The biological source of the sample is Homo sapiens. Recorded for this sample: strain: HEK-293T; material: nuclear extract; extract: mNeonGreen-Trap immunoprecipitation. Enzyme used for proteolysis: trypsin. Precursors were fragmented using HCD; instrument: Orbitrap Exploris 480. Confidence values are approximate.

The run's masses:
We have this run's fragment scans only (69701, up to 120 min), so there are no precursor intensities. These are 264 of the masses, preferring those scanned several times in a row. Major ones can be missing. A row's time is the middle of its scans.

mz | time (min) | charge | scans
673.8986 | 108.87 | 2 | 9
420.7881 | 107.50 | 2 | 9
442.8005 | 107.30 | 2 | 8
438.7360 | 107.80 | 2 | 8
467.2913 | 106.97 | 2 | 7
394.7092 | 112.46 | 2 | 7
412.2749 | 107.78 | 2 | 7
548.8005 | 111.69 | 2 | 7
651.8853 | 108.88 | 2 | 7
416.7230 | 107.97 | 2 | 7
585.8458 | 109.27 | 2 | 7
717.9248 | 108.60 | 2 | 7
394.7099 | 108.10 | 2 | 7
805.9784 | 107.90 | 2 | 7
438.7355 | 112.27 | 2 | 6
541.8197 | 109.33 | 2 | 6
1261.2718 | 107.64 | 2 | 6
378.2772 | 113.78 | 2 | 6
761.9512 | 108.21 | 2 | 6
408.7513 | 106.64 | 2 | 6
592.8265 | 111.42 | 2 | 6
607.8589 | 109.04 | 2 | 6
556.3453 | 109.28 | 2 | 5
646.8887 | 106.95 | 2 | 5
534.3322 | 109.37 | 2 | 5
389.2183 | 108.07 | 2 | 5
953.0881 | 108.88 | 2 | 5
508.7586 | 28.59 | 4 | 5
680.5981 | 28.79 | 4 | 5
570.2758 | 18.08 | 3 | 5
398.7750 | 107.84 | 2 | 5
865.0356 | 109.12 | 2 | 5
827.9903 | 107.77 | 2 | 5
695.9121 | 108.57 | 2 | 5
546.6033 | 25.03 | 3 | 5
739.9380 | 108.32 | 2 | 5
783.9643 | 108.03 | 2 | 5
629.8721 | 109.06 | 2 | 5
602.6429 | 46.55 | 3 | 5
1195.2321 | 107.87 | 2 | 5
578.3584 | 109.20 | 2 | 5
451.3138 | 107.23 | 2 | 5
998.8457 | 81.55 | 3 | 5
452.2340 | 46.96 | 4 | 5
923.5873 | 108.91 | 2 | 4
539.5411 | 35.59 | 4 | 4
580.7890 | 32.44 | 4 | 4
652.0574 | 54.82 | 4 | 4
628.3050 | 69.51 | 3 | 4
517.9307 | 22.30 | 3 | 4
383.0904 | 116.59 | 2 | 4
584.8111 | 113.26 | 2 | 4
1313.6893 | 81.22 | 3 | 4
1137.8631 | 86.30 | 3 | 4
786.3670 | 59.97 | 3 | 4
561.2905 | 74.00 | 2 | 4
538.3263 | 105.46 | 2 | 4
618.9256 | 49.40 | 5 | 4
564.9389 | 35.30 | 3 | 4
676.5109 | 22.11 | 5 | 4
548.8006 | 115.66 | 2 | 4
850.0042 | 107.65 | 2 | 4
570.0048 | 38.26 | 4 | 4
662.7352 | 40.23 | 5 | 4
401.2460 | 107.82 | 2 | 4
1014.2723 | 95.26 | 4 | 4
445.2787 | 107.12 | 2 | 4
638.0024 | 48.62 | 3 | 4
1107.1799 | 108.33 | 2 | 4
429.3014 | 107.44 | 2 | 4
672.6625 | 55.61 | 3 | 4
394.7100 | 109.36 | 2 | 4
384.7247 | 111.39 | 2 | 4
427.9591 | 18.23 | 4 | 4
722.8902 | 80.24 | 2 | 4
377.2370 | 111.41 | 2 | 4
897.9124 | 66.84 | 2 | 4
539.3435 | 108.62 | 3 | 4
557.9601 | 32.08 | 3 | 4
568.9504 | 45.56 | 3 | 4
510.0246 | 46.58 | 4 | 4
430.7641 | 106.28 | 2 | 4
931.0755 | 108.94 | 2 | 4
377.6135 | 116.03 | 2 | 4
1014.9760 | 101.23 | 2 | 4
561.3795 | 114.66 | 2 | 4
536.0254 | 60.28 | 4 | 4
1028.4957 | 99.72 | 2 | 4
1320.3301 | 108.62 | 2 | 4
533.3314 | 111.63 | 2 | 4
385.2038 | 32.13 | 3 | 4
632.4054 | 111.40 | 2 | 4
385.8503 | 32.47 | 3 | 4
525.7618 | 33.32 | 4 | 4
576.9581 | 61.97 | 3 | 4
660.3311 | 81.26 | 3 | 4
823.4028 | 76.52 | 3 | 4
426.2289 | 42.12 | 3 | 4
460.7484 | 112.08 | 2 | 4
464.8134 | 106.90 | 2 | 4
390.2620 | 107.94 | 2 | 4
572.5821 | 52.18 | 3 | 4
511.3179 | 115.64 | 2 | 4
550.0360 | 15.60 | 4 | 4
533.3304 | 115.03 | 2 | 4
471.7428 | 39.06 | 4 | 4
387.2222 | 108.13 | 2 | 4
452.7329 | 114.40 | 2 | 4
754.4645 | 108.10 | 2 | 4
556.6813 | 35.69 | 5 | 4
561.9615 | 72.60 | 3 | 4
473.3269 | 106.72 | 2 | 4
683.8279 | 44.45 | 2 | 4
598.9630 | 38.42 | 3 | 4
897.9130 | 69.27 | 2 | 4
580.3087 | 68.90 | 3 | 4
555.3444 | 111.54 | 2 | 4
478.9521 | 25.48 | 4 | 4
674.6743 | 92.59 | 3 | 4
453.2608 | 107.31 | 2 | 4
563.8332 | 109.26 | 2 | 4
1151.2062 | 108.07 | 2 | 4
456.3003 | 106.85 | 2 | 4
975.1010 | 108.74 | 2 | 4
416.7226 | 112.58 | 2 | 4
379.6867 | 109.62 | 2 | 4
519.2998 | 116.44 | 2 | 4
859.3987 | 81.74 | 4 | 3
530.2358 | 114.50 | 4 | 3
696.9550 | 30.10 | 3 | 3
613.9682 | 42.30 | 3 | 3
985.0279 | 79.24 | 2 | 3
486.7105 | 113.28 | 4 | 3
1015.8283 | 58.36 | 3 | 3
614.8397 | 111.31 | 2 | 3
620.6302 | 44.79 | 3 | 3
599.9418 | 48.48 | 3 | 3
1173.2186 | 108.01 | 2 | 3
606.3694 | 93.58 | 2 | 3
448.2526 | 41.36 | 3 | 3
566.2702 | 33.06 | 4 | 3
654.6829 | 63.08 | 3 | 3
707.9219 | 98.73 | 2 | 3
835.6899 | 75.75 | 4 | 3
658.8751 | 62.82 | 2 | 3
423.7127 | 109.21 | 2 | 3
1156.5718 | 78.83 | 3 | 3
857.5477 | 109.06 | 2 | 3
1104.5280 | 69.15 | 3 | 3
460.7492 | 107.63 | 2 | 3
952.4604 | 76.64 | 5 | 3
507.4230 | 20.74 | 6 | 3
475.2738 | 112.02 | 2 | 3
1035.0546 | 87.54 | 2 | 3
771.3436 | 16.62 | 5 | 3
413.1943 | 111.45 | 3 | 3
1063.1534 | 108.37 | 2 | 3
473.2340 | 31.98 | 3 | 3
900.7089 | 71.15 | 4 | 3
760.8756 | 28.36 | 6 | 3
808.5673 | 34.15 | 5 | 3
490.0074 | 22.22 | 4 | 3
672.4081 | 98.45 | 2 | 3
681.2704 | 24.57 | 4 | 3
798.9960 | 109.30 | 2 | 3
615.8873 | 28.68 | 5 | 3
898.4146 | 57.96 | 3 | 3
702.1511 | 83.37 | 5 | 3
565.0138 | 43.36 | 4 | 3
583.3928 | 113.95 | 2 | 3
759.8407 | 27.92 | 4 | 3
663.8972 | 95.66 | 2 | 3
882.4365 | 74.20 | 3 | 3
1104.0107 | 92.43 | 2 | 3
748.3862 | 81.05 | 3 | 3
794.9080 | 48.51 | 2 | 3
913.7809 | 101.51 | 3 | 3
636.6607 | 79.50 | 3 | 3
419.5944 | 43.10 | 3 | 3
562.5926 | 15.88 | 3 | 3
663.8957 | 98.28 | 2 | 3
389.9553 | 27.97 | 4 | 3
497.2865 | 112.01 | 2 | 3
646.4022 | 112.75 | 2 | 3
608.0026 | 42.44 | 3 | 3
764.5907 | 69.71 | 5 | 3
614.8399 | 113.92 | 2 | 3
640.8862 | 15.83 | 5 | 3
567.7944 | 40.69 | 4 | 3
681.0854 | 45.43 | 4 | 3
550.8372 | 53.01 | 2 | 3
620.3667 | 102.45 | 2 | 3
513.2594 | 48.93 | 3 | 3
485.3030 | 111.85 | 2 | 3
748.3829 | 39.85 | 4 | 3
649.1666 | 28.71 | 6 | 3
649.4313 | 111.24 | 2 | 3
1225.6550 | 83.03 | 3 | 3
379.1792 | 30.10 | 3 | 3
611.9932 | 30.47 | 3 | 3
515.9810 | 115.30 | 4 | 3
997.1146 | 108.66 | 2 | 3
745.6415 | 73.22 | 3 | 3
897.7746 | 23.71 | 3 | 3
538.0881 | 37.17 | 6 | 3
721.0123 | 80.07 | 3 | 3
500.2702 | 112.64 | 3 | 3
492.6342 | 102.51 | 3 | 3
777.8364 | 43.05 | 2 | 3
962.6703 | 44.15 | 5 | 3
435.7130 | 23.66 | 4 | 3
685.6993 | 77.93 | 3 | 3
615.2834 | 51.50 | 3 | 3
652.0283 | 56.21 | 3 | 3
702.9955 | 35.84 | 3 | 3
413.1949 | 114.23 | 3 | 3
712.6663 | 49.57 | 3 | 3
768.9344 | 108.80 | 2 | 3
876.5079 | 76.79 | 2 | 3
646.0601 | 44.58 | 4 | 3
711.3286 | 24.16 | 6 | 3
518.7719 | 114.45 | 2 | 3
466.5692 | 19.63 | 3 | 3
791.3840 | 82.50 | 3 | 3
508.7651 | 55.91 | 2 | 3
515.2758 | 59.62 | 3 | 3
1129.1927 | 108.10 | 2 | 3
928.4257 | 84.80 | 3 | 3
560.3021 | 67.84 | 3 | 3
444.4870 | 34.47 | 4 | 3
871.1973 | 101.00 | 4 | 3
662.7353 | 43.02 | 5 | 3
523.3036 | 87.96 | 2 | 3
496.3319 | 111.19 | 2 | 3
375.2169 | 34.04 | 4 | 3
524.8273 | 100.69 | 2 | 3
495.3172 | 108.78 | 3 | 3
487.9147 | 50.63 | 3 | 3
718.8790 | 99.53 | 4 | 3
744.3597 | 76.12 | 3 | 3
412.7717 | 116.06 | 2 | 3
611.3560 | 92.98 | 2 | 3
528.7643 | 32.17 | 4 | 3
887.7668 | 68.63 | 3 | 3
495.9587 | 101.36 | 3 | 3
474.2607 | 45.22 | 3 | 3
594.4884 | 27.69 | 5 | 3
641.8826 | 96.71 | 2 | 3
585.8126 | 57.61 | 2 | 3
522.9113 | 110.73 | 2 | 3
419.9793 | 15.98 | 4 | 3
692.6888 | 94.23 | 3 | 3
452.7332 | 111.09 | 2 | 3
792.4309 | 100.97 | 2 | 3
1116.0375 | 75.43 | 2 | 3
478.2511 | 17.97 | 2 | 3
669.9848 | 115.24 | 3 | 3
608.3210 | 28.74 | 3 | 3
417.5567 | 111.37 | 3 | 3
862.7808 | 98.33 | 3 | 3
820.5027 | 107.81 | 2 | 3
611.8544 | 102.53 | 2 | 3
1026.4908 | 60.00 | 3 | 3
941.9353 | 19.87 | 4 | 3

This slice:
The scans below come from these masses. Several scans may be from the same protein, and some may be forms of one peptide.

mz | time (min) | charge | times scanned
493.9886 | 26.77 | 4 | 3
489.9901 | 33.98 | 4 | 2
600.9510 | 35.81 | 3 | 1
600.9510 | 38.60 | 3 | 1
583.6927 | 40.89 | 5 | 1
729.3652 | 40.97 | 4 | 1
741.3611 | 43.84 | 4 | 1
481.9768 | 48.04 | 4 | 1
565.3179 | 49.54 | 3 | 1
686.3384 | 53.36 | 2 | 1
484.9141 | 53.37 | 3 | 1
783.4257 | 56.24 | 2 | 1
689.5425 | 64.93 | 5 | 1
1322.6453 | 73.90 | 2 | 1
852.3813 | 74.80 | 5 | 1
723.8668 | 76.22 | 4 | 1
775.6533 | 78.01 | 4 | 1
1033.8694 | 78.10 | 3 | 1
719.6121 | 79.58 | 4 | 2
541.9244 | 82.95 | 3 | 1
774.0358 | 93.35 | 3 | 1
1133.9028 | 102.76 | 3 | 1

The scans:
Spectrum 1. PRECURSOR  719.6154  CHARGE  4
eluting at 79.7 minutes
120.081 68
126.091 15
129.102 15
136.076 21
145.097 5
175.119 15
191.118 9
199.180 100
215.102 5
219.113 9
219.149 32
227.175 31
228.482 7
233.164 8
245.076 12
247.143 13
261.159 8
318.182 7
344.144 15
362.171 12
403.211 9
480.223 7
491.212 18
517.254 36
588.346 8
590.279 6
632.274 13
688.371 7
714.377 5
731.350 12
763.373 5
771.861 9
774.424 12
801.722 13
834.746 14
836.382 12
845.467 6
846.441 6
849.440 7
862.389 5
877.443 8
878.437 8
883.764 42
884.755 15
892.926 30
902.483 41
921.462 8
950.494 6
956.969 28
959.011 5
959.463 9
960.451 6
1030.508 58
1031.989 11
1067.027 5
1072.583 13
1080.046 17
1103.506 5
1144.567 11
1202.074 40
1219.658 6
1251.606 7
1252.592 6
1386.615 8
Candidate sequences:
- IIFVDEVFKIERPGEGSPMVDNPMR (high, 99%)
Source protein: E3 ubiquitin-protein ligase UHRF1 (UHRF1, Q96T88)
Peak assignments: 120.081 [immonium F], 175.119 [y1], 199.180 [a2], 215.102 [int. VD], 219.149 [int. FV-CO], 227.175 [b2], 233.164 [int. IF-CO], 245.076 [int. DE], 247.143 [int. FV], 261.159 [int. IF], 344.144 [int. VDE], 362.171 [int. FVD], 403.211 [y3], 480.223 [y8²⁺], 491.212 [int. FVDE], 517.254 [y4], 588.346 [b5], 632.274 [y5], 731.350 [y6], 763.373 [y20³⁺], 771.861 [y14²⁺], 801.722 [y21³⁺], 834.746 [y22³⁺], 836.382 [y15²⁺], 862.389 [y7], 883.764 [y23³⁺], 892.926 [y16²⁺], 921.462 [y24³⁺], 950.494 [b17-NH3²⁺], 956.969 [y17²⁺], 959.011 [b17²⁺], 1030.508 [y18²⁺], 1080.046 [y19²⁺], 1103.506 [y10], 1144.567 [y20²⁺], 1202.074 [y21²⁺], 1251.606 [y22²⁺], 1386.615 [y13]

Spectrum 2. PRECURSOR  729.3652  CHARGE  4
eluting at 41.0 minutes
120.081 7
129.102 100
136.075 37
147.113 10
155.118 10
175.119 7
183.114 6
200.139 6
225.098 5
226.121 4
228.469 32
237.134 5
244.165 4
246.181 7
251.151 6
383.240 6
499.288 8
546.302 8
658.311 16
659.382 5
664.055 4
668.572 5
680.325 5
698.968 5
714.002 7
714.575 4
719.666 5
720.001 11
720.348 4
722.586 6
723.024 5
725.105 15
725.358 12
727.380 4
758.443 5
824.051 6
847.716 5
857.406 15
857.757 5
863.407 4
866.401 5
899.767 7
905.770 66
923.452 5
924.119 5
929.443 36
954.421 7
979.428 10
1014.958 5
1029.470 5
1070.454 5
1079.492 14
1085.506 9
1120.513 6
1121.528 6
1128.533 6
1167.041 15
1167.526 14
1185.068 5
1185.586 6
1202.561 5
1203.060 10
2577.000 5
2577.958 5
Candidate sequences:
- KAPSRDEPCSSTSRPALEEDVIYHVK (fairly high, 90%)
Source protein: E3 ubiquitin-protein ligase UHRF1 (UHRF1, Q96T88)
Peak assignments: 129.102 [y1-H2O], 136.075 [immonium Y], 147.113 [y1], 183.114 [b2-NH3], 200.139 [b2], 246.181 [y2], 383.240 [y3], 546.302 [y4], 659.382 [y5], 719.666 [b20³⁺], 720.001 [b20³⁺ 13C], 725.105 [precursor-NH3⁴⁺], 725.358 [precursor-NH3⁴⁺ 13C], 905.770 [y24³⁺], 923.452 [b25³⁺], 929.443 [y25³⁺], 1121.528 [y20-H2O²⁺], 1128.533 [b21²⁺], 1185.068 [b22²⁺]

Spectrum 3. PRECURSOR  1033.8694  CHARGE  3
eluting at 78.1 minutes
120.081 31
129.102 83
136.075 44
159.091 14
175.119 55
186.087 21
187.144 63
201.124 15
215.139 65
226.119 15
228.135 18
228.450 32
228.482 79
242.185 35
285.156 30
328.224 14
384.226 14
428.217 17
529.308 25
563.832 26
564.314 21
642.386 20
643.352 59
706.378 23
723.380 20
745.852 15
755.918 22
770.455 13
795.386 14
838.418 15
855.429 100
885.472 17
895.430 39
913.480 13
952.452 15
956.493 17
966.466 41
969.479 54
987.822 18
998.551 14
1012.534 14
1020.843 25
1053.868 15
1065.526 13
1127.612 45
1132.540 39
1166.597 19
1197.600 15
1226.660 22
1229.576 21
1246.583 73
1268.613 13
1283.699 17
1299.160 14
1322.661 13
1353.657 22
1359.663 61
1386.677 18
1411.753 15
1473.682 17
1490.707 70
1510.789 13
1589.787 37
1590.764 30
Candidate sequences:
- TIIKWQDLEVGQVVMLNYNPDNPKER (high, 99%)
Source protein: E3 ubiquitin-protein ligase UHRF1 (UHRF1, Q96T88)
Peak assignments: 136.075 [immonium Y], 159.091 [immonium W], 175.119 [y1], 186.087 [int. GQ], 187.144 [a2], 215.139 [b2], 228.135 [int. QV], 242.185 [int. IK], 285.156 [int. VGQ], 328.224 [b3], 384.226 [int. VGQV], 428.217 [y7²⁺], 529.308 [y4], 564.314 [b9²⁺], 642.386 [b5], 643.352 [y5], 706.378 [b12²⁺], 745.852 [y12²⁺], 755.918 [b13²⁺], 770.455 [b6], 795.386 [y13²⁺], 838.418 [y7-NH3], 855.429 [y7], 885.472 [b7], 952.452 [y8-NH3], 969.479 [y8], 998.551 [b8], 1127.612 [b9], 1132.540 [y9], 1226.660 [b10], 1229.576 [y10-NH3], 1246.583 [y10], 1283.699 [b11], 1322.661 [y22²⁺], 1359.663 [y11], 1386.677 [y23²⁺], 1411.753 [b12], 1473.682 [y12-NH3], 1490.707 [y12], 1589.787 [y13]

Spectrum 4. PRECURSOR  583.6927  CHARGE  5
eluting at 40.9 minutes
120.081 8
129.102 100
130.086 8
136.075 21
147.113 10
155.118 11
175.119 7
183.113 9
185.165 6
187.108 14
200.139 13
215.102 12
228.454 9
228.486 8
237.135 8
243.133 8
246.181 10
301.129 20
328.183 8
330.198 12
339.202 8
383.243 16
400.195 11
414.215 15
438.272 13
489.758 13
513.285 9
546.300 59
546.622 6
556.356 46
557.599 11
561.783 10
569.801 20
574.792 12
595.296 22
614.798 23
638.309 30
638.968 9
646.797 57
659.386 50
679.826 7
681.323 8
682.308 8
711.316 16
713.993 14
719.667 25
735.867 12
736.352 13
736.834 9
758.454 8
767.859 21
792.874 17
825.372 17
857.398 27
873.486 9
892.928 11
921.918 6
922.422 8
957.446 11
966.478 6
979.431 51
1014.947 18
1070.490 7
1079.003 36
The same neutral mass as scan 2, at another charge and at about the same time. Shared peaks include that scan's b2, b20³⁺, y1, y2, y3, y4 and y5.
Candidate sequences:
- KAPSRDEPCSSTSRPALEEDVIYHVK (fairly high, 90%)
Source protein: E3 ubiquitin-protein ligase UHRF1 (UHRF1, Q96T88)
Peak assignments: 129.102 [y1-H2O], 130.086 [y1-NH3], 136.075 [immonium Y], 147.113 [y1], 183.113 [b2-NH3], 200.139 [b2], 246.181 [y2], 328.183 [b6²⁺], 330.198 [y5²⁺], 383.243 [y3], 400.195 [int. YHV], 414.215 [int. IYH], 513.285 [int. VIYH], 546.300 [y4], 557.599 [b16³⁺], 595.296 [b17³⁺], 638.309 [b18³⁺], 659.386 [y5], 681.323 [b19³⁺], 719.667 [b20³⁺], 758.454 [y6], 873.486 [y7], 1070.490 [b20-NH3²⁺], 1079.003 [b20²⁺]

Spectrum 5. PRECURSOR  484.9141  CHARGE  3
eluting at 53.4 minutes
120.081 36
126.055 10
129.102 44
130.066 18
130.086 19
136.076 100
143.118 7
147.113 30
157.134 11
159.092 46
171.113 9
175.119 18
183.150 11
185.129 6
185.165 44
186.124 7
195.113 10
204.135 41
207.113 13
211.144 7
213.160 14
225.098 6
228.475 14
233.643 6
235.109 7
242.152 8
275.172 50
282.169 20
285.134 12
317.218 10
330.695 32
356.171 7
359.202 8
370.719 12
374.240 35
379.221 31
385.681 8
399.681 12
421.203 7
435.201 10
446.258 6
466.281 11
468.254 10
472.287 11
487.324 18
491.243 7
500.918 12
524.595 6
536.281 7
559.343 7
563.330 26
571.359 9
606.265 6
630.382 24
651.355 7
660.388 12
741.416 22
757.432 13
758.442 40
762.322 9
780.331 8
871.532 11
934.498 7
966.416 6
Candidate sequences:
- YAFHSSSWLVAGK (high, 99%)
Source protein: T-box transcription factor TBX1 (TBX1, O43435)
Peak assignments: 120.081 [immonium F], 129.102 [y1-H2O], 130.086 [y1-NH3], 136.076 [immonium Y], 143.118 [int. VA-CO], 147.113 [y1], 159.092 [immonium W], 171.113 [int. VA], 186.124 [y2-H2O], 204.135 [y2], 207.113 [a2], 225.098 [int. HS], 235.109 [b2], 275.172 [y3], 285.134 [int. FH], 356.171 [int. AFH], 374.240 [y4], 487.324 [y5], 536.281 [y10²⁺], 606.265 [b5], 762.322 [b7-H2O], 780.331 [b7], 934.498 [y9], 966.416 [b8]
Apparently also in the isolation window: VLQALEGLK [z=2] - 213.160 [b2], 317.218 [y3], 446.258 [y4], 559.343 [y5], 630.382 [y6], 758.442 [y7], 871.532 [y8]

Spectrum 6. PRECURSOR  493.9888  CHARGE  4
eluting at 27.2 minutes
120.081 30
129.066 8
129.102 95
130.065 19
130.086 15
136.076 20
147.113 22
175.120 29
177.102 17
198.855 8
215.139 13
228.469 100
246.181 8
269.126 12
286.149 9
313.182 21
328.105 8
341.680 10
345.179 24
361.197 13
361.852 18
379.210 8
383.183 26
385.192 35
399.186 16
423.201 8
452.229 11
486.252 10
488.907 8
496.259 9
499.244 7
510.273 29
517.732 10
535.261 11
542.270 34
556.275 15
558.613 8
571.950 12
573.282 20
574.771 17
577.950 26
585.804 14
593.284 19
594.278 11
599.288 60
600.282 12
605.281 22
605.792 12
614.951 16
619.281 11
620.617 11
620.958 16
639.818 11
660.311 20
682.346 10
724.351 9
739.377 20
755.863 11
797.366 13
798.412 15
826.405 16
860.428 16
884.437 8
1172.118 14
Candidate sequences:
- IERPGEGSPM[Oxidation]VDNPM[Oxidation]RR (fairly high, 90%)
Source protein: E3 ubiquitin-protein ligase UHRF1 (UHRF1, Q96T88)
Peak assignments: 175.120 [y1], 215.139 [a2], 313.182 [y5-CH4SO²⁺], 341.680 [b6²⁺], 345.179 [y5²⁺], 383.183 [y9³⁺], 452.229 [y7²⁺], 600.282 [b16³⁺], 620.617 [y16³⁺], 682.346 [b6], 739.377 [b7], 798.412 [a8], 826.405 [b8]
Apparently also in the isolation window: GFSRPDHLSCHVK [z=3] - 147.113 [y1], 246.181 [y2], 486.252 [y4], 573.282 [y5], 660.311 [b6], 797.366 [b7]

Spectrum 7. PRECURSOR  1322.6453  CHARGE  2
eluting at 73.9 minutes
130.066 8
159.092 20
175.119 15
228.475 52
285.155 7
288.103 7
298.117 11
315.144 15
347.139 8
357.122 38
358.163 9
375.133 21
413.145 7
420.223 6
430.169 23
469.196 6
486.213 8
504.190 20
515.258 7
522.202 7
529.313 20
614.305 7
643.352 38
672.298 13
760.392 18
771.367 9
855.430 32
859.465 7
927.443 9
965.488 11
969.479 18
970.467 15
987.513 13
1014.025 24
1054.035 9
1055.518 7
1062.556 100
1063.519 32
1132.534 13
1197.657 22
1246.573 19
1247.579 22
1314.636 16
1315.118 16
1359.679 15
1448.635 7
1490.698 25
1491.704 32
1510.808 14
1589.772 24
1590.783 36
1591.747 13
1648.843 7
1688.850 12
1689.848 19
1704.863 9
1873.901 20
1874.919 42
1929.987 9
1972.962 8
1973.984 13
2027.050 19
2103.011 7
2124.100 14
Relative to scan 3, this peptide measures about 455.31 Da lighter. Shared peaks include scan 3's y5, y7, y8, y9, y10, y11, y12 and y13. Moved by the same mass: that scan's b6 to 315.144 (b2 here), b7 to 430.169 (b3 here), b9 to 672.298 (b5 here), b10 to 771.367 (b6 here).
Candidate sequences:
- WQDLEVGQVVMLNYNPDNPKER (high, 99%)
Source protein: E3 ubiquitin-protein ligase UHRF1 (UHRF1, Q96T88)
Peak assignments: 159.092 [immonium W], 175.119 [y1], 285.155 [int. VGQ], 298.117 [b2-NH3], 315.144 [b2], 358.163 [int. DLE], 413.145 [b3-NH3], 430.169 [b3], 529.313 [y4], 643.352 [y5], 672.298 [b5], 771.367 [b6], 855.430 [y7], 969.479 [y8], 1055.518 [b9], 1132.534 [y9], 1246.573 [y10], 1247.579 [y10 13C], 1359.679 [y11], 1490.698 [y12], 1491.704 [y12 13C], 1589.772 [y13], 1590.783 [y13 13C], 1688.850 [y14], 1689.848 [y14 13C], 1873.901 [y16], 1874.919 [y16 13C], 1972.962 [y17]

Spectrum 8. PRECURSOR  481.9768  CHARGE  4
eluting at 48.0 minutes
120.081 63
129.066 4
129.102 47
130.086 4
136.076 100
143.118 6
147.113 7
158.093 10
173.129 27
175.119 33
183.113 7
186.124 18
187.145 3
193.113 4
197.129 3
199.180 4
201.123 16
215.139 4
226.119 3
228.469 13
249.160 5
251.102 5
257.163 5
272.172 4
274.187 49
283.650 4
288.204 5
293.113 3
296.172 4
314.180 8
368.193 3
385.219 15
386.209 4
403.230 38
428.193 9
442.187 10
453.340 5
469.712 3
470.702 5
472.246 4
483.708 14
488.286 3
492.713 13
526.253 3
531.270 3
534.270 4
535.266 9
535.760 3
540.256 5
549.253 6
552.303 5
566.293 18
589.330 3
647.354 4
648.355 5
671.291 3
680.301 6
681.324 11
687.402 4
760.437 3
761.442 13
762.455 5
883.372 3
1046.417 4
Candidate sequences:
- GKQMEDGHTLFDYEVR (high, 99%)
Source protein: E3 ubiquitin-protein ligase UHRF1 (UHRF1, Q96T88)
Peak assignments: 120.081 [immonium F], 136.076 [immonium Y], 158.093 [y1-NH3], 175.119 [y1], 186.124 [b2], 187.145 [int. TL-CO], 193.113 [y3-H2O²⁺], 197.129 [int. TL-H2O], 215.139 [int. TL], 257.163 [y2-NH3], 274.187 [y2], 283.650 [y4²⁺], 293.113 [int. YE], 296.172 [b3-H2O], 314.180 [b3], 385.219 [y3-H2O], 403.230 [y3], 428.193 [b4-NH3], 442.187 [b8²⁺], 483.708 [b9-H2O²⁺], 492.713 [b9²⁺], 549.253 [b10²⁺], 566.293 [y4], 680.301 [b12²⁺], 681.324 [y5], 883.372 [b8]

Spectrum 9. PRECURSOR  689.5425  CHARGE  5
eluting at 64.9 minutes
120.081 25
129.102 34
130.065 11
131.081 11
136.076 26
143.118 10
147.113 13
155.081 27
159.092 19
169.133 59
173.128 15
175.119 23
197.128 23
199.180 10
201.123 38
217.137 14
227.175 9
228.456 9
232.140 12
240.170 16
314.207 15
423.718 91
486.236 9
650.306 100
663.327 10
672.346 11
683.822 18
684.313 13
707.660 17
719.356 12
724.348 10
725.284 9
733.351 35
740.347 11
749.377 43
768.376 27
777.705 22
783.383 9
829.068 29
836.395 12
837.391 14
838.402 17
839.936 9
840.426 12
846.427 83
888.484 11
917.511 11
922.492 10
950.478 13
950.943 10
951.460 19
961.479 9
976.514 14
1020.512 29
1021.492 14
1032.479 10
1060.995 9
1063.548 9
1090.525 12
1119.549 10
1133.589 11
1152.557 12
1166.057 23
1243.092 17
Candidate sequences:
- GM[Oxidation]ACVGRTKECTIVPSNHYGPIPGIPVGTMWR (fairly high, 90%)
Source protein: E3 ubiquitin-protein ligase UHRF1 (UHRF1, Q96T88)
Peak assignments: 136.076 [immonium Y], 155.081 [int. GP], 159.092 [immonium W], 169.133 [int. VP-CO], 175.119 [y1], 197.128 [int. VP], 314.207 [int. TIV], 423.718 [y7²⁺], 486.236 [int. PVGTM], 650.306 [y5], 683.822 [b13²⁺], 707.660 [b20³⁺], 724.348 [b14-H2O²⁺], 733.351 [b14²⁺], 749.377 [y6], 777.705 [b22³⁺], 829.068 [b24³⁺], 846.427 [y7], 950.943 [b18²⁺], 1032.479 [b19²⁺], 1060.995 [b20²⁺], 1090.525 [b31³⁺], 1166.057 [b22²⁺], 1243.092 [b24²⁺]

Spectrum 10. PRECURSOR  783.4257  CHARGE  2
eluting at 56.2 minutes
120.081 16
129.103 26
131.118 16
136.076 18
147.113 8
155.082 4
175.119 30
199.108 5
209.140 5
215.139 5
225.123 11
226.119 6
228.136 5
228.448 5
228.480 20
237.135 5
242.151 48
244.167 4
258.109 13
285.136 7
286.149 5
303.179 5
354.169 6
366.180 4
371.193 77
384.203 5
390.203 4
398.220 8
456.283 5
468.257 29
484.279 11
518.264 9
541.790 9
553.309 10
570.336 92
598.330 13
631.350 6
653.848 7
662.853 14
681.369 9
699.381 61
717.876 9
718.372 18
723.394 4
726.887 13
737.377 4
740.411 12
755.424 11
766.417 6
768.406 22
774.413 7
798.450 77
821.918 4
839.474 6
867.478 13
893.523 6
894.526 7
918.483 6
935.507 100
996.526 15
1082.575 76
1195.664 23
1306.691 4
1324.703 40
Candidate sequences:
- IQELFHVEPGLQR (high, 99%)
Source protein: E3 ubiquitin-protein ligase UHRF1 (UHRF1, Q96T88)
Peak assignments: 120.081 [immonium F], 155.082 [int. PG], 175.119 [y1], 209.140 [int. HV-CO], 225.123 [b2-NH3], 237.135 [int. HV], 242.151 [b2], 258.109 [int. QE], 285.136 [int. FH], 286.149 [y2-NH3], 303.179 [y2], 354.169 [b3-NH3], 366.180 [int. HVE], 371.193 [b3], 384.203 [int. FHV], 390.203 [int. ELF], 398.220 [int. LFH], 456.283 [a4], 468.257 [y8²⁺], 484.279 [b4], 518.264 [int. QELF], 541.790 [y9²⁺], 553.309 [y5-NH3], 570.336 [y5], 598.330 [y10²⁺], 631.350 [b5], 653.848 [y11-H2O²⁺], 662.853 [y11²⁺], 681.369 [y6-H2O], 699.381 [y6], 717.876 [y12-H2O²⁺], 718.372 [y12-NH3²⁺], 726.887 [y12²⁺], 740.411 [a6], 768.406 [b6], 774.413 [precursor-H2O²⁺], 798.450 [y7], 839.474 [a7], 867.478 [b7], 918.483 [y8-NH3], 935.507 [y8], 996.526 [b8], 1082.575 [y9], 1195.664 [y10], 1306.691 [y11-H2O], 1324.703 [y11]

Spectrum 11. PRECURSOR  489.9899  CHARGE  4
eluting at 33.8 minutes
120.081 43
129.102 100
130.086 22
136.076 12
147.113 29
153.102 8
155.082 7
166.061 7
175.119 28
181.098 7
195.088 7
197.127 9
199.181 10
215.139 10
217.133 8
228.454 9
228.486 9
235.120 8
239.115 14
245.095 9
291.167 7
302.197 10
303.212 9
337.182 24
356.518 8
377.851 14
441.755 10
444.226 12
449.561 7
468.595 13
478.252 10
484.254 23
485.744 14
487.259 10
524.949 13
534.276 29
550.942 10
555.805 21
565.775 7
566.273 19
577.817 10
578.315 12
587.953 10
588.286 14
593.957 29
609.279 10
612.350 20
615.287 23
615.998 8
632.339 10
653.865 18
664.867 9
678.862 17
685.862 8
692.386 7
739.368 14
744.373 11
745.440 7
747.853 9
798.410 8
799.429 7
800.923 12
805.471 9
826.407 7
Relative to scan 6, this peptide measures about 16.00 Da lighter. The peaks in common include scan 6's b7, b8 and y1. Shifted by that mass, divided by the ion's charge: that scan's y5²⁺ to 337.182, y7²⁺ to 444.226, y9³⁺ to 377.851, y16³⁺ to 615.287.
Candidate sequences:
- IERPGEGSPM[Oxidation]VDNPMRR (fairly high, 90%)
Source protein: E3 ubiquitin-protein ligase UHRF1 (UHRF1, Q96T88)
Peak assignments: 175.119 [y1], 215.139 [a2], 337.182 [y5²⁺], 377.851 [y9³⁺], 444.226 [y7²⁺], 534.276 [y9-CH4SO²⁺], 566.273 [y9²⁺], 615.287 [y16³⁺], 739.368 [b7], 798.410 [a8], 826.407 [b8]

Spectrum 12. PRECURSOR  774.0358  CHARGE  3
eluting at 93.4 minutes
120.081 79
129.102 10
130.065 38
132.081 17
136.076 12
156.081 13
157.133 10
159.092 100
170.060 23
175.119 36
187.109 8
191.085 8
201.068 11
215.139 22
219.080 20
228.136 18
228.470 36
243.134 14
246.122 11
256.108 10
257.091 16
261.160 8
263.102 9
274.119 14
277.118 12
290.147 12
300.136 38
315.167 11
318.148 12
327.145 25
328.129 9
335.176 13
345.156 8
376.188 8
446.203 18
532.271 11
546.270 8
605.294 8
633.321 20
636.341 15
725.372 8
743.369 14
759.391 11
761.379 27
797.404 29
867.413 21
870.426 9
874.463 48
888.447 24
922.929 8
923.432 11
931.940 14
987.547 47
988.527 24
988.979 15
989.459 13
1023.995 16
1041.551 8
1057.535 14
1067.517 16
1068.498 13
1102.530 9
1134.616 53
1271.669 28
Candidate sequences:
- WSALESEDMHFILQTLEDR (high, 99%)
Source protein: Ribonuclease P protein subunit p38 (RPP38, P78345)
Peak assignments: 120.081 [immonium F], 159.092 [immonium W], 175.119 [y1], 215.139 [int. TL], 243.134 [int. LE], 246.122 [a2], 256.108 [b2-H2O], 261.160 [int. FI], 274.119 [b2], 290.147 [y2], 327.145 [b3-H2O], 345.156 [b3], 532.271 [y4], 633.321 [y5], 636.341 [y10²⁺], 743.369 [y6-H2O], 761.379 [y6], 867.413 [y14²⁺], 874.463 [y7], 922.929 [y15-H2O²⁺], 923.432 [y15-H2O²⁺ 13C], 931.940 [y15²⁺], 987.547 [y8], 1023.995 [y17²⁺], 1067.517 [y18²⁺], 1134.616 [y9], 1271.669 [y10]

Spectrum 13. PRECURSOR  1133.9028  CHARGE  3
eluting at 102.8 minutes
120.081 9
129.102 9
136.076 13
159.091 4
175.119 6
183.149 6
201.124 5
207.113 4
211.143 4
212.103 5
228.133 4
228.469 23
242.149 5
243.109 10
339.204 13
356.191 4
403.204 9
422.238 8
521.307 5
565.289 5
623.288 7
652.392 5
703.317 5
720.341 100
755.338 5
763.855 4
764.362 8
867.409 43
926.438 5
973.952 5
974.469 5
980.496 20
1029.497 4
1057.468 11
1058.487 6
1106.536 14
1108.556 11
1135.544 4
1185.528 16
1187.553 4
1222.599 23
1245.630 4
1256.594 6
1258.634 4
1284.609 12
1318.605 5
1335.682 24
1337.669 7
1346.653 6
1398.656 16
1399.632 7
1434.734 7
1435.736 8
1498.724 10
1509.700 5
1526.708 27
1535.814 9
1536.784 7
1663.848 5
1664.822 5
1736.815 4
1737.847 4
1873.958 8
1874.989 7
Candidate sequences:
- YDLGRSYAMQVNQPLQTVLNQLFPGYGNGR (high, 99%)
Source protein: E3 ubiquitin-protein ligase UHRF1 (UHRF1, Q96T88)
Peak assignments: 120.081 [immonium F], 136.076 [immonium Y], 175.119 [y1], 183.149 [int. PL-CO], 201.124 [int. TV], 211.143 [int. PL], 228.133 [int. QV], 242.149 [int. LQ], 243.109 [int. NQ], 339.204 [int. QPL], 356.191 [int. LNQ], 403.204 [y4], 623.288 [y6], 703.317 [y7-NH3], 720.341 [y7], 755.338 [b13-NH3²⁺], 763.855 [b13²⁺], 867.409 [y8], 926.438 [b8], 974.469 [b17-H2O²⁺], 980.496 [y9], 1057.468 [b9], 1108.556 [y10], 1185.528 [b10], 1222.599 [y11], 1258.634 [b22-NH3²⁺], 1284.609 [b11], 1335.682 [y12], 1398.656 [b12], 1434.734 [y13], 1435.736 [y13 13C], 1509.700 [b13-NH3], 1526.708 [b13], 1535.814 [y14], 1663.848 [y15], 1736.815 [b15], 1873.958 [y17]

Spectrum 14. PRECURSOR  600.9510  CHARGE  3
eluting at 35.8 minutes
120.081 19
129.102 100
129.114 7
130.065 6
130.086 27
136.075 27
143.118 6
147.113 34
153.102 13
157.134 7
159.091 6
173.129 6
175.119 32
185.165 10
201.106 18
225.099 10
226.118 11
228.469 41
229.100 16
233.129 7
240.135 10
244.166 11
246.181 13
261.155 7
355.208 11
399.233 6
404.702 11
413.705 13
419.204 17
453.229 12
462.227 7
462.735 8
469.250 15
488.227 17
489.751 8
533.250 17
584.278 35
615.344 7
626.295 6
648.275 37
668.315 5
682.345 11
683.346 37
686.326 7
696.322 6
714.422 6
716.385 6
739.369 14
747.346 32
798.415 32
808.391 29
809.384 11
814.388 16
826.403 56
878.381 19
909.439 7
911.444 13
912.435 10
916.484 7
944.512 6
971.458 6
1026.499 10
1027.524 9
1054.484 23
Relative to scan 11, the neutral mass is about 156.10 Da lighter. The peaks in common include scan 11's b7, b8 and y1. Shifted by that mass, divided by the ion's charge: that scan's y9²⁺ to 488.227 (y8²⁺ here).
Candidate sequences:
- IERPGEGSPMVDNPM[Oxidation]R (high, 99%)
Source protein: E3 ubiquitin-protein ligase UHRF1 (UHRF1, Q96T88)
Peak assignments: 129.114 [immonium R], 175.119 [y1], 240.135 [b4-NH3²⁺], 355.208 [y3-CH4SO], 399.233 [b3], 404.702 [b8-H2O²⁺], 413.705 [b8²⁺], 419.204 [y3], 453.229 [b9-H2O²⁺], 462.227 [b9²⁺], 469.250 [y4-CH4SO], 488.227 [y8²⁺], 533.250 [y4], 584.278 [y5-CH4SO], 626.295 [b12-NH3²⁺], 648.275 [y5], 682.345 [b6], 683.346 [y6-CH4SO], 739.369 [b7], 747.346 [y6], 808.391 [b8-H2O], 809.384 [b8-NH3], 814.388 [y7-CH4SO], 826.403 [b8], 878.381 [y7], 1026.499 [a10], 1054.484 [b10]

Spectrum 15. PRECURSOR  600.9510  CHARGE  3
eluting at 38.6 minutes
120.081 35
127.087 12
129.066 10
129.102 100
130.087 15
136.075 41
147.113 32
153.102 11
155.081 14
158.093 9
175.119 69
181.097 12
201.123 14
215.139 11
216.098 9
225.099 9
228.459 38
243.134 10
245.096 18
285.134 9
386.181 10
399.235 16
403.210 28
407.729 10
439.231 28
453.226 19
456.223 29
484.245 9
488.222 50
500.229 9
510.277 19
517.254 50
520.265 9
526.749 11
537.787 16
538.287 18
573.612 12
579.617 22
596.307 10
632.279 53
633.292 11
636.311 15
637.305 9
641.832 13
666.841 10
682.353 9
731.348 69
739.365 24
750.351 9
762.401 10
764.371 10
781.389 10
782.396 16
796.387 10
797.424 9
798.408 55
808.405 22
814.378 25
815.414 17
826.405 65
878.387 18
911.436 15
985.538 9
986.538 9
The same precursor as scan 14, but 3 min later. A modification may sit on another residue here, which would move the fragments between the two sites. Recurring here: scan 14's b3, b6, b7, b8, y1, y7 and y8²⁺.
Candidate sequences:
- IERPGEGSPM[Oxidation]VDNPMR (high, 99%)
Source protein: E3 ubiquitin-protein ligase UHRF1 (UHRF1, Q96T88)
Peak assignments: 127.087 [int. PG-CO], 155.081 [int. PG], 158.093 [y1-NH3], 175.119 [y1], 215.139 [a2], 243.134 [b2], 245.096 [int. PM[Oxidation]], 386.181 [y3-NH3], 399.235 [b3], 403.210 [y3], 453.226 [b9-H2O²⁺], 456.223 [y8-CH4SO²⁺], 488.222 [y8²⁺], 500.229 [y4-NH3], 517.254 [y4], 526.749 [b10-H2O²⁺], 579.617 [precursor-CH4SO³⁺], 632.279 [y5], 682.353 [b6], 731.348 [y6], 739.365 [b7], 798.408 [a8], 808.405 [b8-H2O], 826.405 [b8], 878.387 [y7], 911.436 [y8-CH4SO]

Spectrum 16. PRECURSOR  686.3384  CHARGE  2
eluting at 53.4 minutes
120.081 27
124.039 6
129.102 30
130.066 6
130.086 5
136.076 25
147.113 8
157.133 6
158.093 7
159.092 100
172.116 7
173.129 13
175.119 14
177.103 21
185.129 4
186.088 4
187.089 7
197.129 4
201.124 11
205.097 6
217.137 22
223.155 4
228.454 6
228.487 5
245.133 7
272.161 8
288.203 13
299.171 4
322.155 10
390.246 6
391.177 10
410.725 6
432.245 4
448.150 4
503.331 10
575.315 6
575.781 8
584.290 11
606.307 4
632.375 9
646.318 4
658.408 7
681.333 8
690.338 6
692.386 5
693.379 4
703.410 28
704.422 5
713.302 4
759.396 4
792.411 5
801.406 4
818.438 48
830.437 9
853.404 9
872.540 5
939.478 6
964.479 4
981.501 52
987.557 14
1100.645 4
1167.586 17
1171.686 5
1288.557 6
Candidate sequences:
- GFWYDAEISRK (high, 99%)
Source protein: E3 ubiquitin-protein ligase UHRF1 (UHRF1, Q96T88)
Peak assignments: 120.081 [immonium F], 129.102 [y1-H2O], 130.086 [y1-NH3], 136.076 [immonium Y], 147.113 [y1], 159.092 [immonium W], 173.129 [int. IS-CO], 177.103 [a2], 187.089 [b2-H2O], 201.124 [int. IS], 205.097 [b2], 390.246 [y3], 391.177 [b3], 503.331 [y4], 575.781 [y9-NH3²⁺], 584.290 [y9²⁺], 632.375 [y5], 703.410 [y6], 801.406 [y7-NH3], 818.438 [y7], 964.479 [y8-NH3], 981.501 [y8], 1167.586 [y9]

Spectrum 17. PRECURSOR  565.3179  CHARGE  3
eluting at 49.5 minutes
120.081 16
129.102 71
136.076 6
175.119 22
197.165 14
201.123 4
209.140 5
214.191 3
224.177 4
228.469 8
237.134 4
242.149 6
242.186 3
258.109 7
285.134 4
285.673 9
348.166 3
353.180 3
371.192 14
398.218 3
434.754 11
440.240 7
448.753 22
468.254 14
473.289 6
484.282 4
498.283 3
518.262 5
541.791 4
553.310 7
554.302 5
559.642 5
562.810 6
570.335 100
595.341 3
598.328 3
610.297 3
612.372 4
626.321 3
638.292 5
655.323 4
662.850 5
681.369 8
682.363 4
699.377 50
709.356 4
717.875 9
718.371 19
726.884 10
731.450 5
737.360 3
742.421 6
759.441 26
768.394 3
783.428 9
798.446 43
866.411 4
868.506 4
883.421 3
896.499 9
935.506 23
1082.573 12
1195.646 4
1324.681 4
Relative to scan 10, the neutral mass is about 128.10 Da heavier. The peaks in common include that scan's y8, y8²⁺, y9, y9²⁺, y10, y10²⁺, y11²⁺ and y12²⁺. Moved by the same mass: that scan's b4 to 612.372 (b5 here), b5 to 759.441 (b6 here), b6 to 896.499 (b7 here).
Candidate sequences:
- KIQELFHVEPGLQR (high, 99%)
Source protein: E3 ubiquitin-protein ligase UHRF1 (UHRF1, Q96T88)
Peak assignments: 120.081 [immonium F], 175.119 [y1], 209.140 [int. HV-CO], 214.191 [a2], 224.177 [b2-H2O], 237.134 [int. HV], 242.149 [int. IQ], 242.186 [b2], 258.109 [int. QE], 285.134 [int. FH], 285.673 [y5²⁺], 353.180 [int. IQE-H2O], 371.192 [int. IQE], 398.218 [int. LFH], 440.240 [b7-NH3²⁺], 448.753 [b7²⁺], 468.254 [y8²⁺], 473.289 [y4], 498.283 [b8²⁺], 518.262 [int. QELF], 541.791 [y9²⁺], 553.310 [y5-NH3], 559.642 [precursor-NH3³⁺], 562.810 [b9²⁺], 570.335 [y5], 595.341 [b5-NH3], 598.328 [y10²⁺], 612.372 [b5], 662.850 [y11²⁺], 681.369 [y6-H2O], 699.377 [y6], 717.875 [y12-H2O²⁺], 718.371 [y12-NH3²⁺], 726.884 [y12²⁺], 731.450 [a6], 742.421 [b6-NH3], 759.441 [b6], 783.428 [y13²⁺], 798.446 [y7], 868.506 [a7], 896.499 [b7], 935.506 [y8], 1082.573 [y9], 1195.646 [y10]

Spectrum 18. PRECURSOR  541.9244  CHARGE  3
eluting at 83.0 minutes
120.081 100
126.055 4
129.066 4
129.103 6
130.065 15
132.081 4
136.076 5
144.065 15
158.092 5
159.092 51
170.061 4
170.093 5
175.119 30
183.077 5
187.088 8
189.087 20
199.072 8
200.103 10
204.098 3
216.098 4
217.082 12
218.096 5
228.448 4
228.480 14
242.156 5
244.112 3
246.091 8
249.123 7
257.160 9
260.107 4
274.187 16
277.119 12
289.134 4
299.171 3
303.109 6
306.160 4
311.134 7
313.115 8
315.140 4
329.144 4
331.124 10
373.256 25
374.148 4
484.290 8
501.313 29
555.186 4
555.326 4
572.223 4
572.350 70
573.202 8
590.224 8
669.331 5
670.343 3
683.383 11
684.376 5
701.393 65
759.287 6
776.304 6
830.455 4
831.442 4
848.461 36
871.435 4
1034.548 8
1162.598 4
Candidate sequences:
- DTNMGAWFEAQVVR (high, 99%)
Source protein: E3 ubiquitin-protein ligase UHRF1 (UHRF1, Q96T88)
Peak assignments: 120.081 [immonium F], 129.066 [int. GA], 158.092 [y1-NH3], 159.092 [immonium W], 175.119 [y1], 189.087 [a2], 199.072 [b2-H2O], 200.103 [int. AQ], 216.098 [int. TN], 217.082 [b2], 218.096 [int. NM-CO], 246.091 [int. NM], 249.123 [int. FE-CO], 257.160 [y2-NH3], 260.107 [int. MGA], 274.187 [y2], 277.119 [int. FE], 299.171 [int. AQV], 311.134 [int. EAQ-H2O], 313.115 [b3-H2O], 329.144 [int. EAQ], 331.124 [b3], 373.256 [y3], 374.148 [int. NMGA], 484.290 [y4-NH3], 501.313 [y4], 555.326 [y5-NH3], 572.350 [y5], 573.202 [b6-NH3], 590.224 [b6], 683.383 [y6-H2O], 701.393 [y6], 776.304 [b7], 830.455 [y7-H2O], 831.442 [y7-NH3], 848.461 [y7], 1034.548 [y8], 1162.598 [y10]

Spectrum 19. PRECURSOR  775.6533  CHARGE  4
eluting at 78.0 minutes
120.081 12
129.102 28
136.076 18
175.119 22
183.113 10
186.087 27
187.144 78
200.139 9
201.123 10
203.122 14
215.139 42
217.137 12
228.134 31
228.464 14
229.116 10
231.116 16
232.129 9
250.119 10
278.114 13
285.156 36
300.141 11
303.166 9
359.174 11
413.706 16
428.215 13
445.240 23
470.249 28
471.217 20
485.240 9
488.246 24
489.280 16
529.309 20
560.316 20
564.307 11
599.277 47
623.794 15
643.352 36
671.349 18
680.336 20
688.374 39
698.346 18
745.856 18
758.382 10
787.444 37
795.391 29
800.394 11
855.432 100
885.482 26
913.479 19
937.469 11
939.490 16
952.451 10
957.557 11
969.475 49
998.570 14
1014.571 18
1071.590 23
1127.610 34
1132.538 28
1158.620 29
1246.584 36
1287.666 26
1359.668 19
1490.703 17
Same neutral mass as scan 3, in a different charge state and at about the same time. Shared peaks include that scan's y7²⁺, y8, y9, y10, y11, y12, y12²⁺ and y13²⁺.
Candidate sequences:
- TIIKWQDLEVGQVVMLNYNPDNPKER (high, 99%)
Source protein: E3 ubiquitin-protein ligase UHRF1 (UHRF1, Q96T88)
Peak assignments: 136.076 [immonium Y], 175.119 [y1], 186.087 [int. GQ], 187.144 [a2], 200.139 [int. QV-CO], 201.123 [int. DL-CO], 203.122 [int. VM-CO], 215.139 [b2], 228.134 [int. QV], 229.116 [int. DL], 231.116 [int. VM], 250.119 [int. NY-CO], 278.114 [int. NY], 285.156 [int. VGQ], 359.174 [int. MLN], 428.215 [y7²⁺], 485.240 [y8²⁺], 529.309 [y4], 564.307 [b9²⁺], 623.794 [y10²⁺], 643.352 [y5], 680.336 [y11²⁺], 745.856 [y12²⁺], 758.382 [y6], 795.391 [y13²⁺], 855.432 [y7], 885.482 [b7], 937.469 [y16²⁺], 952.451 [y8-NH3], 969.475 [y8], 998.570 [b8], 1127.610 [b9], 1132.538 [y9], 1246.584 [y10], 1359.668 [y11], 1490.703 [y12]

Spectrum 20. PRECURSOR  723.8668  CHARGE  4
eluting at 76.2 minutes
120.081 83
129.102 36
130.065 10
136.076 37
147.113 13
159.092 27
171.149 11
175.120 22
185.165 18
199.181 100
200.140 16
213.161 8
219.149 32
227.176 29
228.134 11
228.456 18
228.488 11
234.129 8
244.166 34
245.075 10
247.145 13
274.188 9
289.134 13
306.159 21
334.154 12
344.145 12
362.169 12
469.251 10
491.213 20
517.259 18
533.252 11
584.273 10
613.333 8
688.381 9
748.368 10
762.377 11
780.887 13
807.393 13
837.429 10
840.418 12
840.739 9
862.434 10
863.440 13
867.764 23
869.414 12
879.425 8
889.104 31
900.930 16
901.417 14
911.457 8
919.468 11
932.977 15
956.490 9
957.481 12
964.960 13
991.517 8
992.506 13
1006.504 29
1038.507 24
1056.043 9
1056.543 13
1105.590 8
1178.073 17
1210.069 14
Candidate sequences:
- IIFVDEVFKIERPGEGSPM[Oxidation]VDNPMR via the M+1 peak (medium, 70%)
- IIFVDEVFKIERPGEGSPMVDNPM[Oxidation]R via the M+1 peak (very low, 15%)
- anything else (very low, 15%)
Source protein: E3 ubiquitin-protein ligase UHRF1 (UHRF1, Q96T88), if the peptide is right
Peak assignments, assuming the first: 120.081 [immonium F], 175.120 [y1], 199.181 [a2], 227.176 [b2], 289.134 [y2-NH3], 306.159 [y2], 344.145 [int. VDE], 362.169 [int. FVD], 491.213 [int. FVDE], 517.259 [y4], 889.104 [y23³⁺], 900.930 [y16²⁺], 932.977 [y17-CH4SO²⁺], 964.960 [y17²⁺], 1006.504 [y18-CH4SO²⁺], 1038.507 [y18²⁺], 1178.073 [y21-CH4SO²⁺], 1210.069 [y21²⁺]

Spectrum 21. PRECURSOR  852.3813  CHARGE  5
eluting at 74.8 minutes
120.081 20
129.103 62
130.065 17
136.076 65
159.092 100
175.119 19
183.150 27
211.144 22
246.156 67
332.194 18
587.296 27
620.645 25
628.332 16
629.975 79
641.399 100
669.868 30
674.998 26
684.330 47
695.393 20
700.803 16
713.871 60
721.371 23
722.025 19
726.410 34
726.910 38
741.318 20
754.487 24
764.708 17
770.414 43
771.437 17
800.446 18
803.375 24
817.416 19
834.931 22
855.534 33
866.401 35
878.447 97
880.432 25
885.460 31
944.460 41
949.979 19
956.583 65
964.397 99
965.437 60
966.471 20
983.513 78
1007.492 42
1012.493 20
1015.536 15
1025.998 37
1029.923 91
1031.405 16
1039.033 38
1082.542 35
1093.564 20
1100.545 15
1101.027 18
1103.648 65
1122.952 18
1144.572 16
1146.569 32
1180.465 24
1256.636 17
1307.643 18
Candidate sequences:
- SSTHGEAAAETDSRPADEDMWDETELGLYKVNEYVDAR (fairly high, 90%)
Source protein: E3 ubiquitin-protein ligase UHRF1 (UHRF1, Q96T88)
Peak assignments: 136.076 [immonium Y], 159.092 [immonium W], 175.119 [y1], 246.156 [y2], 700.803 [b14²⁺], 713.871 [y12²⁺], 741.318 [b8], 770.414 [y13²⁺], 834.931 [y14²⁺], 866.401 [y7], 885.460 [y15²⁺], 949.979 [y16²⁺], 964.397 [b19²⁺], 1007.492 [y17²⁺], 1029.923 [b20²⁺], 1093.564 [y9], 1100.545 [y18²⁺], 1122.952 [b21²⁺], 1180.465 [b22²⁺], 1256.636 [y10]
Apparently also in the isolation window: KQEIEKPVAVSELFTTLPIVQGK [z=3] - 332.194 [y3], 628.332 [b5], 641.399 [y6], 754.487 [y7], 855.534 [y8], 956.583 [y9], 1103.648 [y10]

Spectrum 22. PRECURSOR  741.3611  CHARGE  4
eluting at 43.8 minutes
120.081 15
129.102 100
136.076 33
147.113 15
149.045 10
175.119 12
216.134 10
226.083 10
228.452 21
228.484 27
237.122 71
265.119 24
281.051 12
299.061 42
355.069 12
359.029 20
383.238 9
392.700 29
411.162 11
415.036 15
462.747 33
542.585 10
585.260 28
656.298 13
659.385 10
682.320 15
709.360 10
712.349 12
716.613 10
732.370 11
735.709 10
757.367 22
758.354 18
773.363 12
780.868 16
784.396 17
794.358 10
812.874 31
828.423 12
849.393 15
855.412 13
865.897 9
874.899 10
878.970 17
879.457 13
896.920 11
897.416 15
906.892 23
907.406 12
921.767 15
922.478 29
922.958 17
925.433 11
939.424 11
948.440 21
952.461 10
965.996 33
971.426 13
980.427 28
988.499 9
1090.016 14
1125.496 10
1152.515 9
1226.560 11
Candidate sequences:
- KAPSRDEPC[Trioxidation]SSTSRPALEEDVIYHVK (low, 40%)
- anything else (low, 60%)
Source protein: E3 ubiquitin-protein ligase UHRF1 (UHRF1, Q96T88), if the peptide is right
Peak assignments: 129.102 [y1-H2O], 136.076 [immonium Y], 147.113 [y1], 383.238 [y3], 392.700 [b7²⁺], 659.385 [y5], 784.396 [b7], 878.970 [y15²⁺], 921.767 [y24³⁺], 922.478 [y16²⁺], 965.996 [y17²⁺], 1090.016 [y19²⁺], 1152.515 [b21²⁺]

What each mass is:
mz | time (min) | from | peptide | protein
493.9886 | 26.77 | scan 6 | IERPGEGSPM[Oxidation]VDNPM[Oxidation]RR | UHRF1
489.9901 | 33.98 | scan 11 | IERPGEGSPM[Oxidation]VDNPMRR | UHRF1
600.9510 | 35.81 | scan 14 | IERPGEGSPMVDNPM[Oxidation]R | UHRF1
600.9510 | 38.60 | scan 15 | IERPGEGSPM[Oxidation]VDNPMR | UHRF1
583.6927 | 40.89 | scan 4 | KAPSRDEPCSSTSRPALEEDVIYHVK | UHRF1
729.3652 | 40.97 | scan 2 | KAPSRDEPCSSTSRPALEEDVIYHVK | UHRF1
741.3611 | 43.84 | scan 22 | KAPSRDEPC[Trioxidation]SSTSRPALEEDVIYHVK (only a guess) | UHRF1, if the peptide is right
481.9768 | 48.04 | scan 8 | GKQMEDGHTLFDYEVR | UHRF1
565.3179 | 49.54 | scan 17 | KIQELFHVEPGLQR | UHRF1
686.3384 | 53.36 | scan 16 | GFWYDAEISRK | UHRF1
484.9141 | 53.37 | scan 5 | YAFHSSSWLVAGK | TBX1
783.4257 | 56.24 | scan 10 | IQELFHVEPGLQR | UHRF1
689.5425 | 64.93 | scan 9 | GM[Oxidation]ACVGRTKECTIVPSNHYGPIPGIPVGTMWR | UHRF1
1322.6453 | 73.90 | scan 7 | WQDLEVGQVVMLNYNPDNPKER | UHRF1
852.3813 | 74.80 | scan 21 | SSTHGEAAAETDSRPADEDMWDETELGLYKVNEYVDAR | UHRF1
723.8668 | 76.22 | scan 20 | IIFVDEVFKIERPGEGSPM[Oxidation]VDNPMR via the M+1 peak (uncertain) | UHRF1, if the peptide is right
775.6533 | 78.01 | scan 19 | TIIKWQDLEVGQVVMLNYNPDNPKER | UHRF1
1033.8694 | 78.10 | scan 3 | TIIKWQDLEVGQVVMLNYNPDNPKER | UHRF1
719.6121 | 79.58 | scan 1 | IIFVDEVFKIERPGEGSPMVDNPMR | UHRF1
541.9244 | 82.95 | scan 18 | DTNMGAWFEAQVVR | UHRF1
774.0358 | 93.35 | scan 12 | WSALESEDMHFILQTLEDR | RPP38
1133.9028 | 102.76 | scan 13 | YDLGRSYAMQVNQPLQTVLNQLFPGYGNGR | UHRF1

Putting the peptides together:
- Scans 1, 2, 3, 4, 6, 7, 8, 9, 10, 11, 13, 14, 15, 16, 17, 18, 19 and 21: 14 peptides of E3 ubiquitin-protein ligase UHRF1 (UHRF1, Q96T88). These scans cover residues 31-44, 49-64, 107-158, 162-187, 210-246, 271-296, 400-431 and 764-793 of its 793 residues. Scans 20 and 22 may belong here too.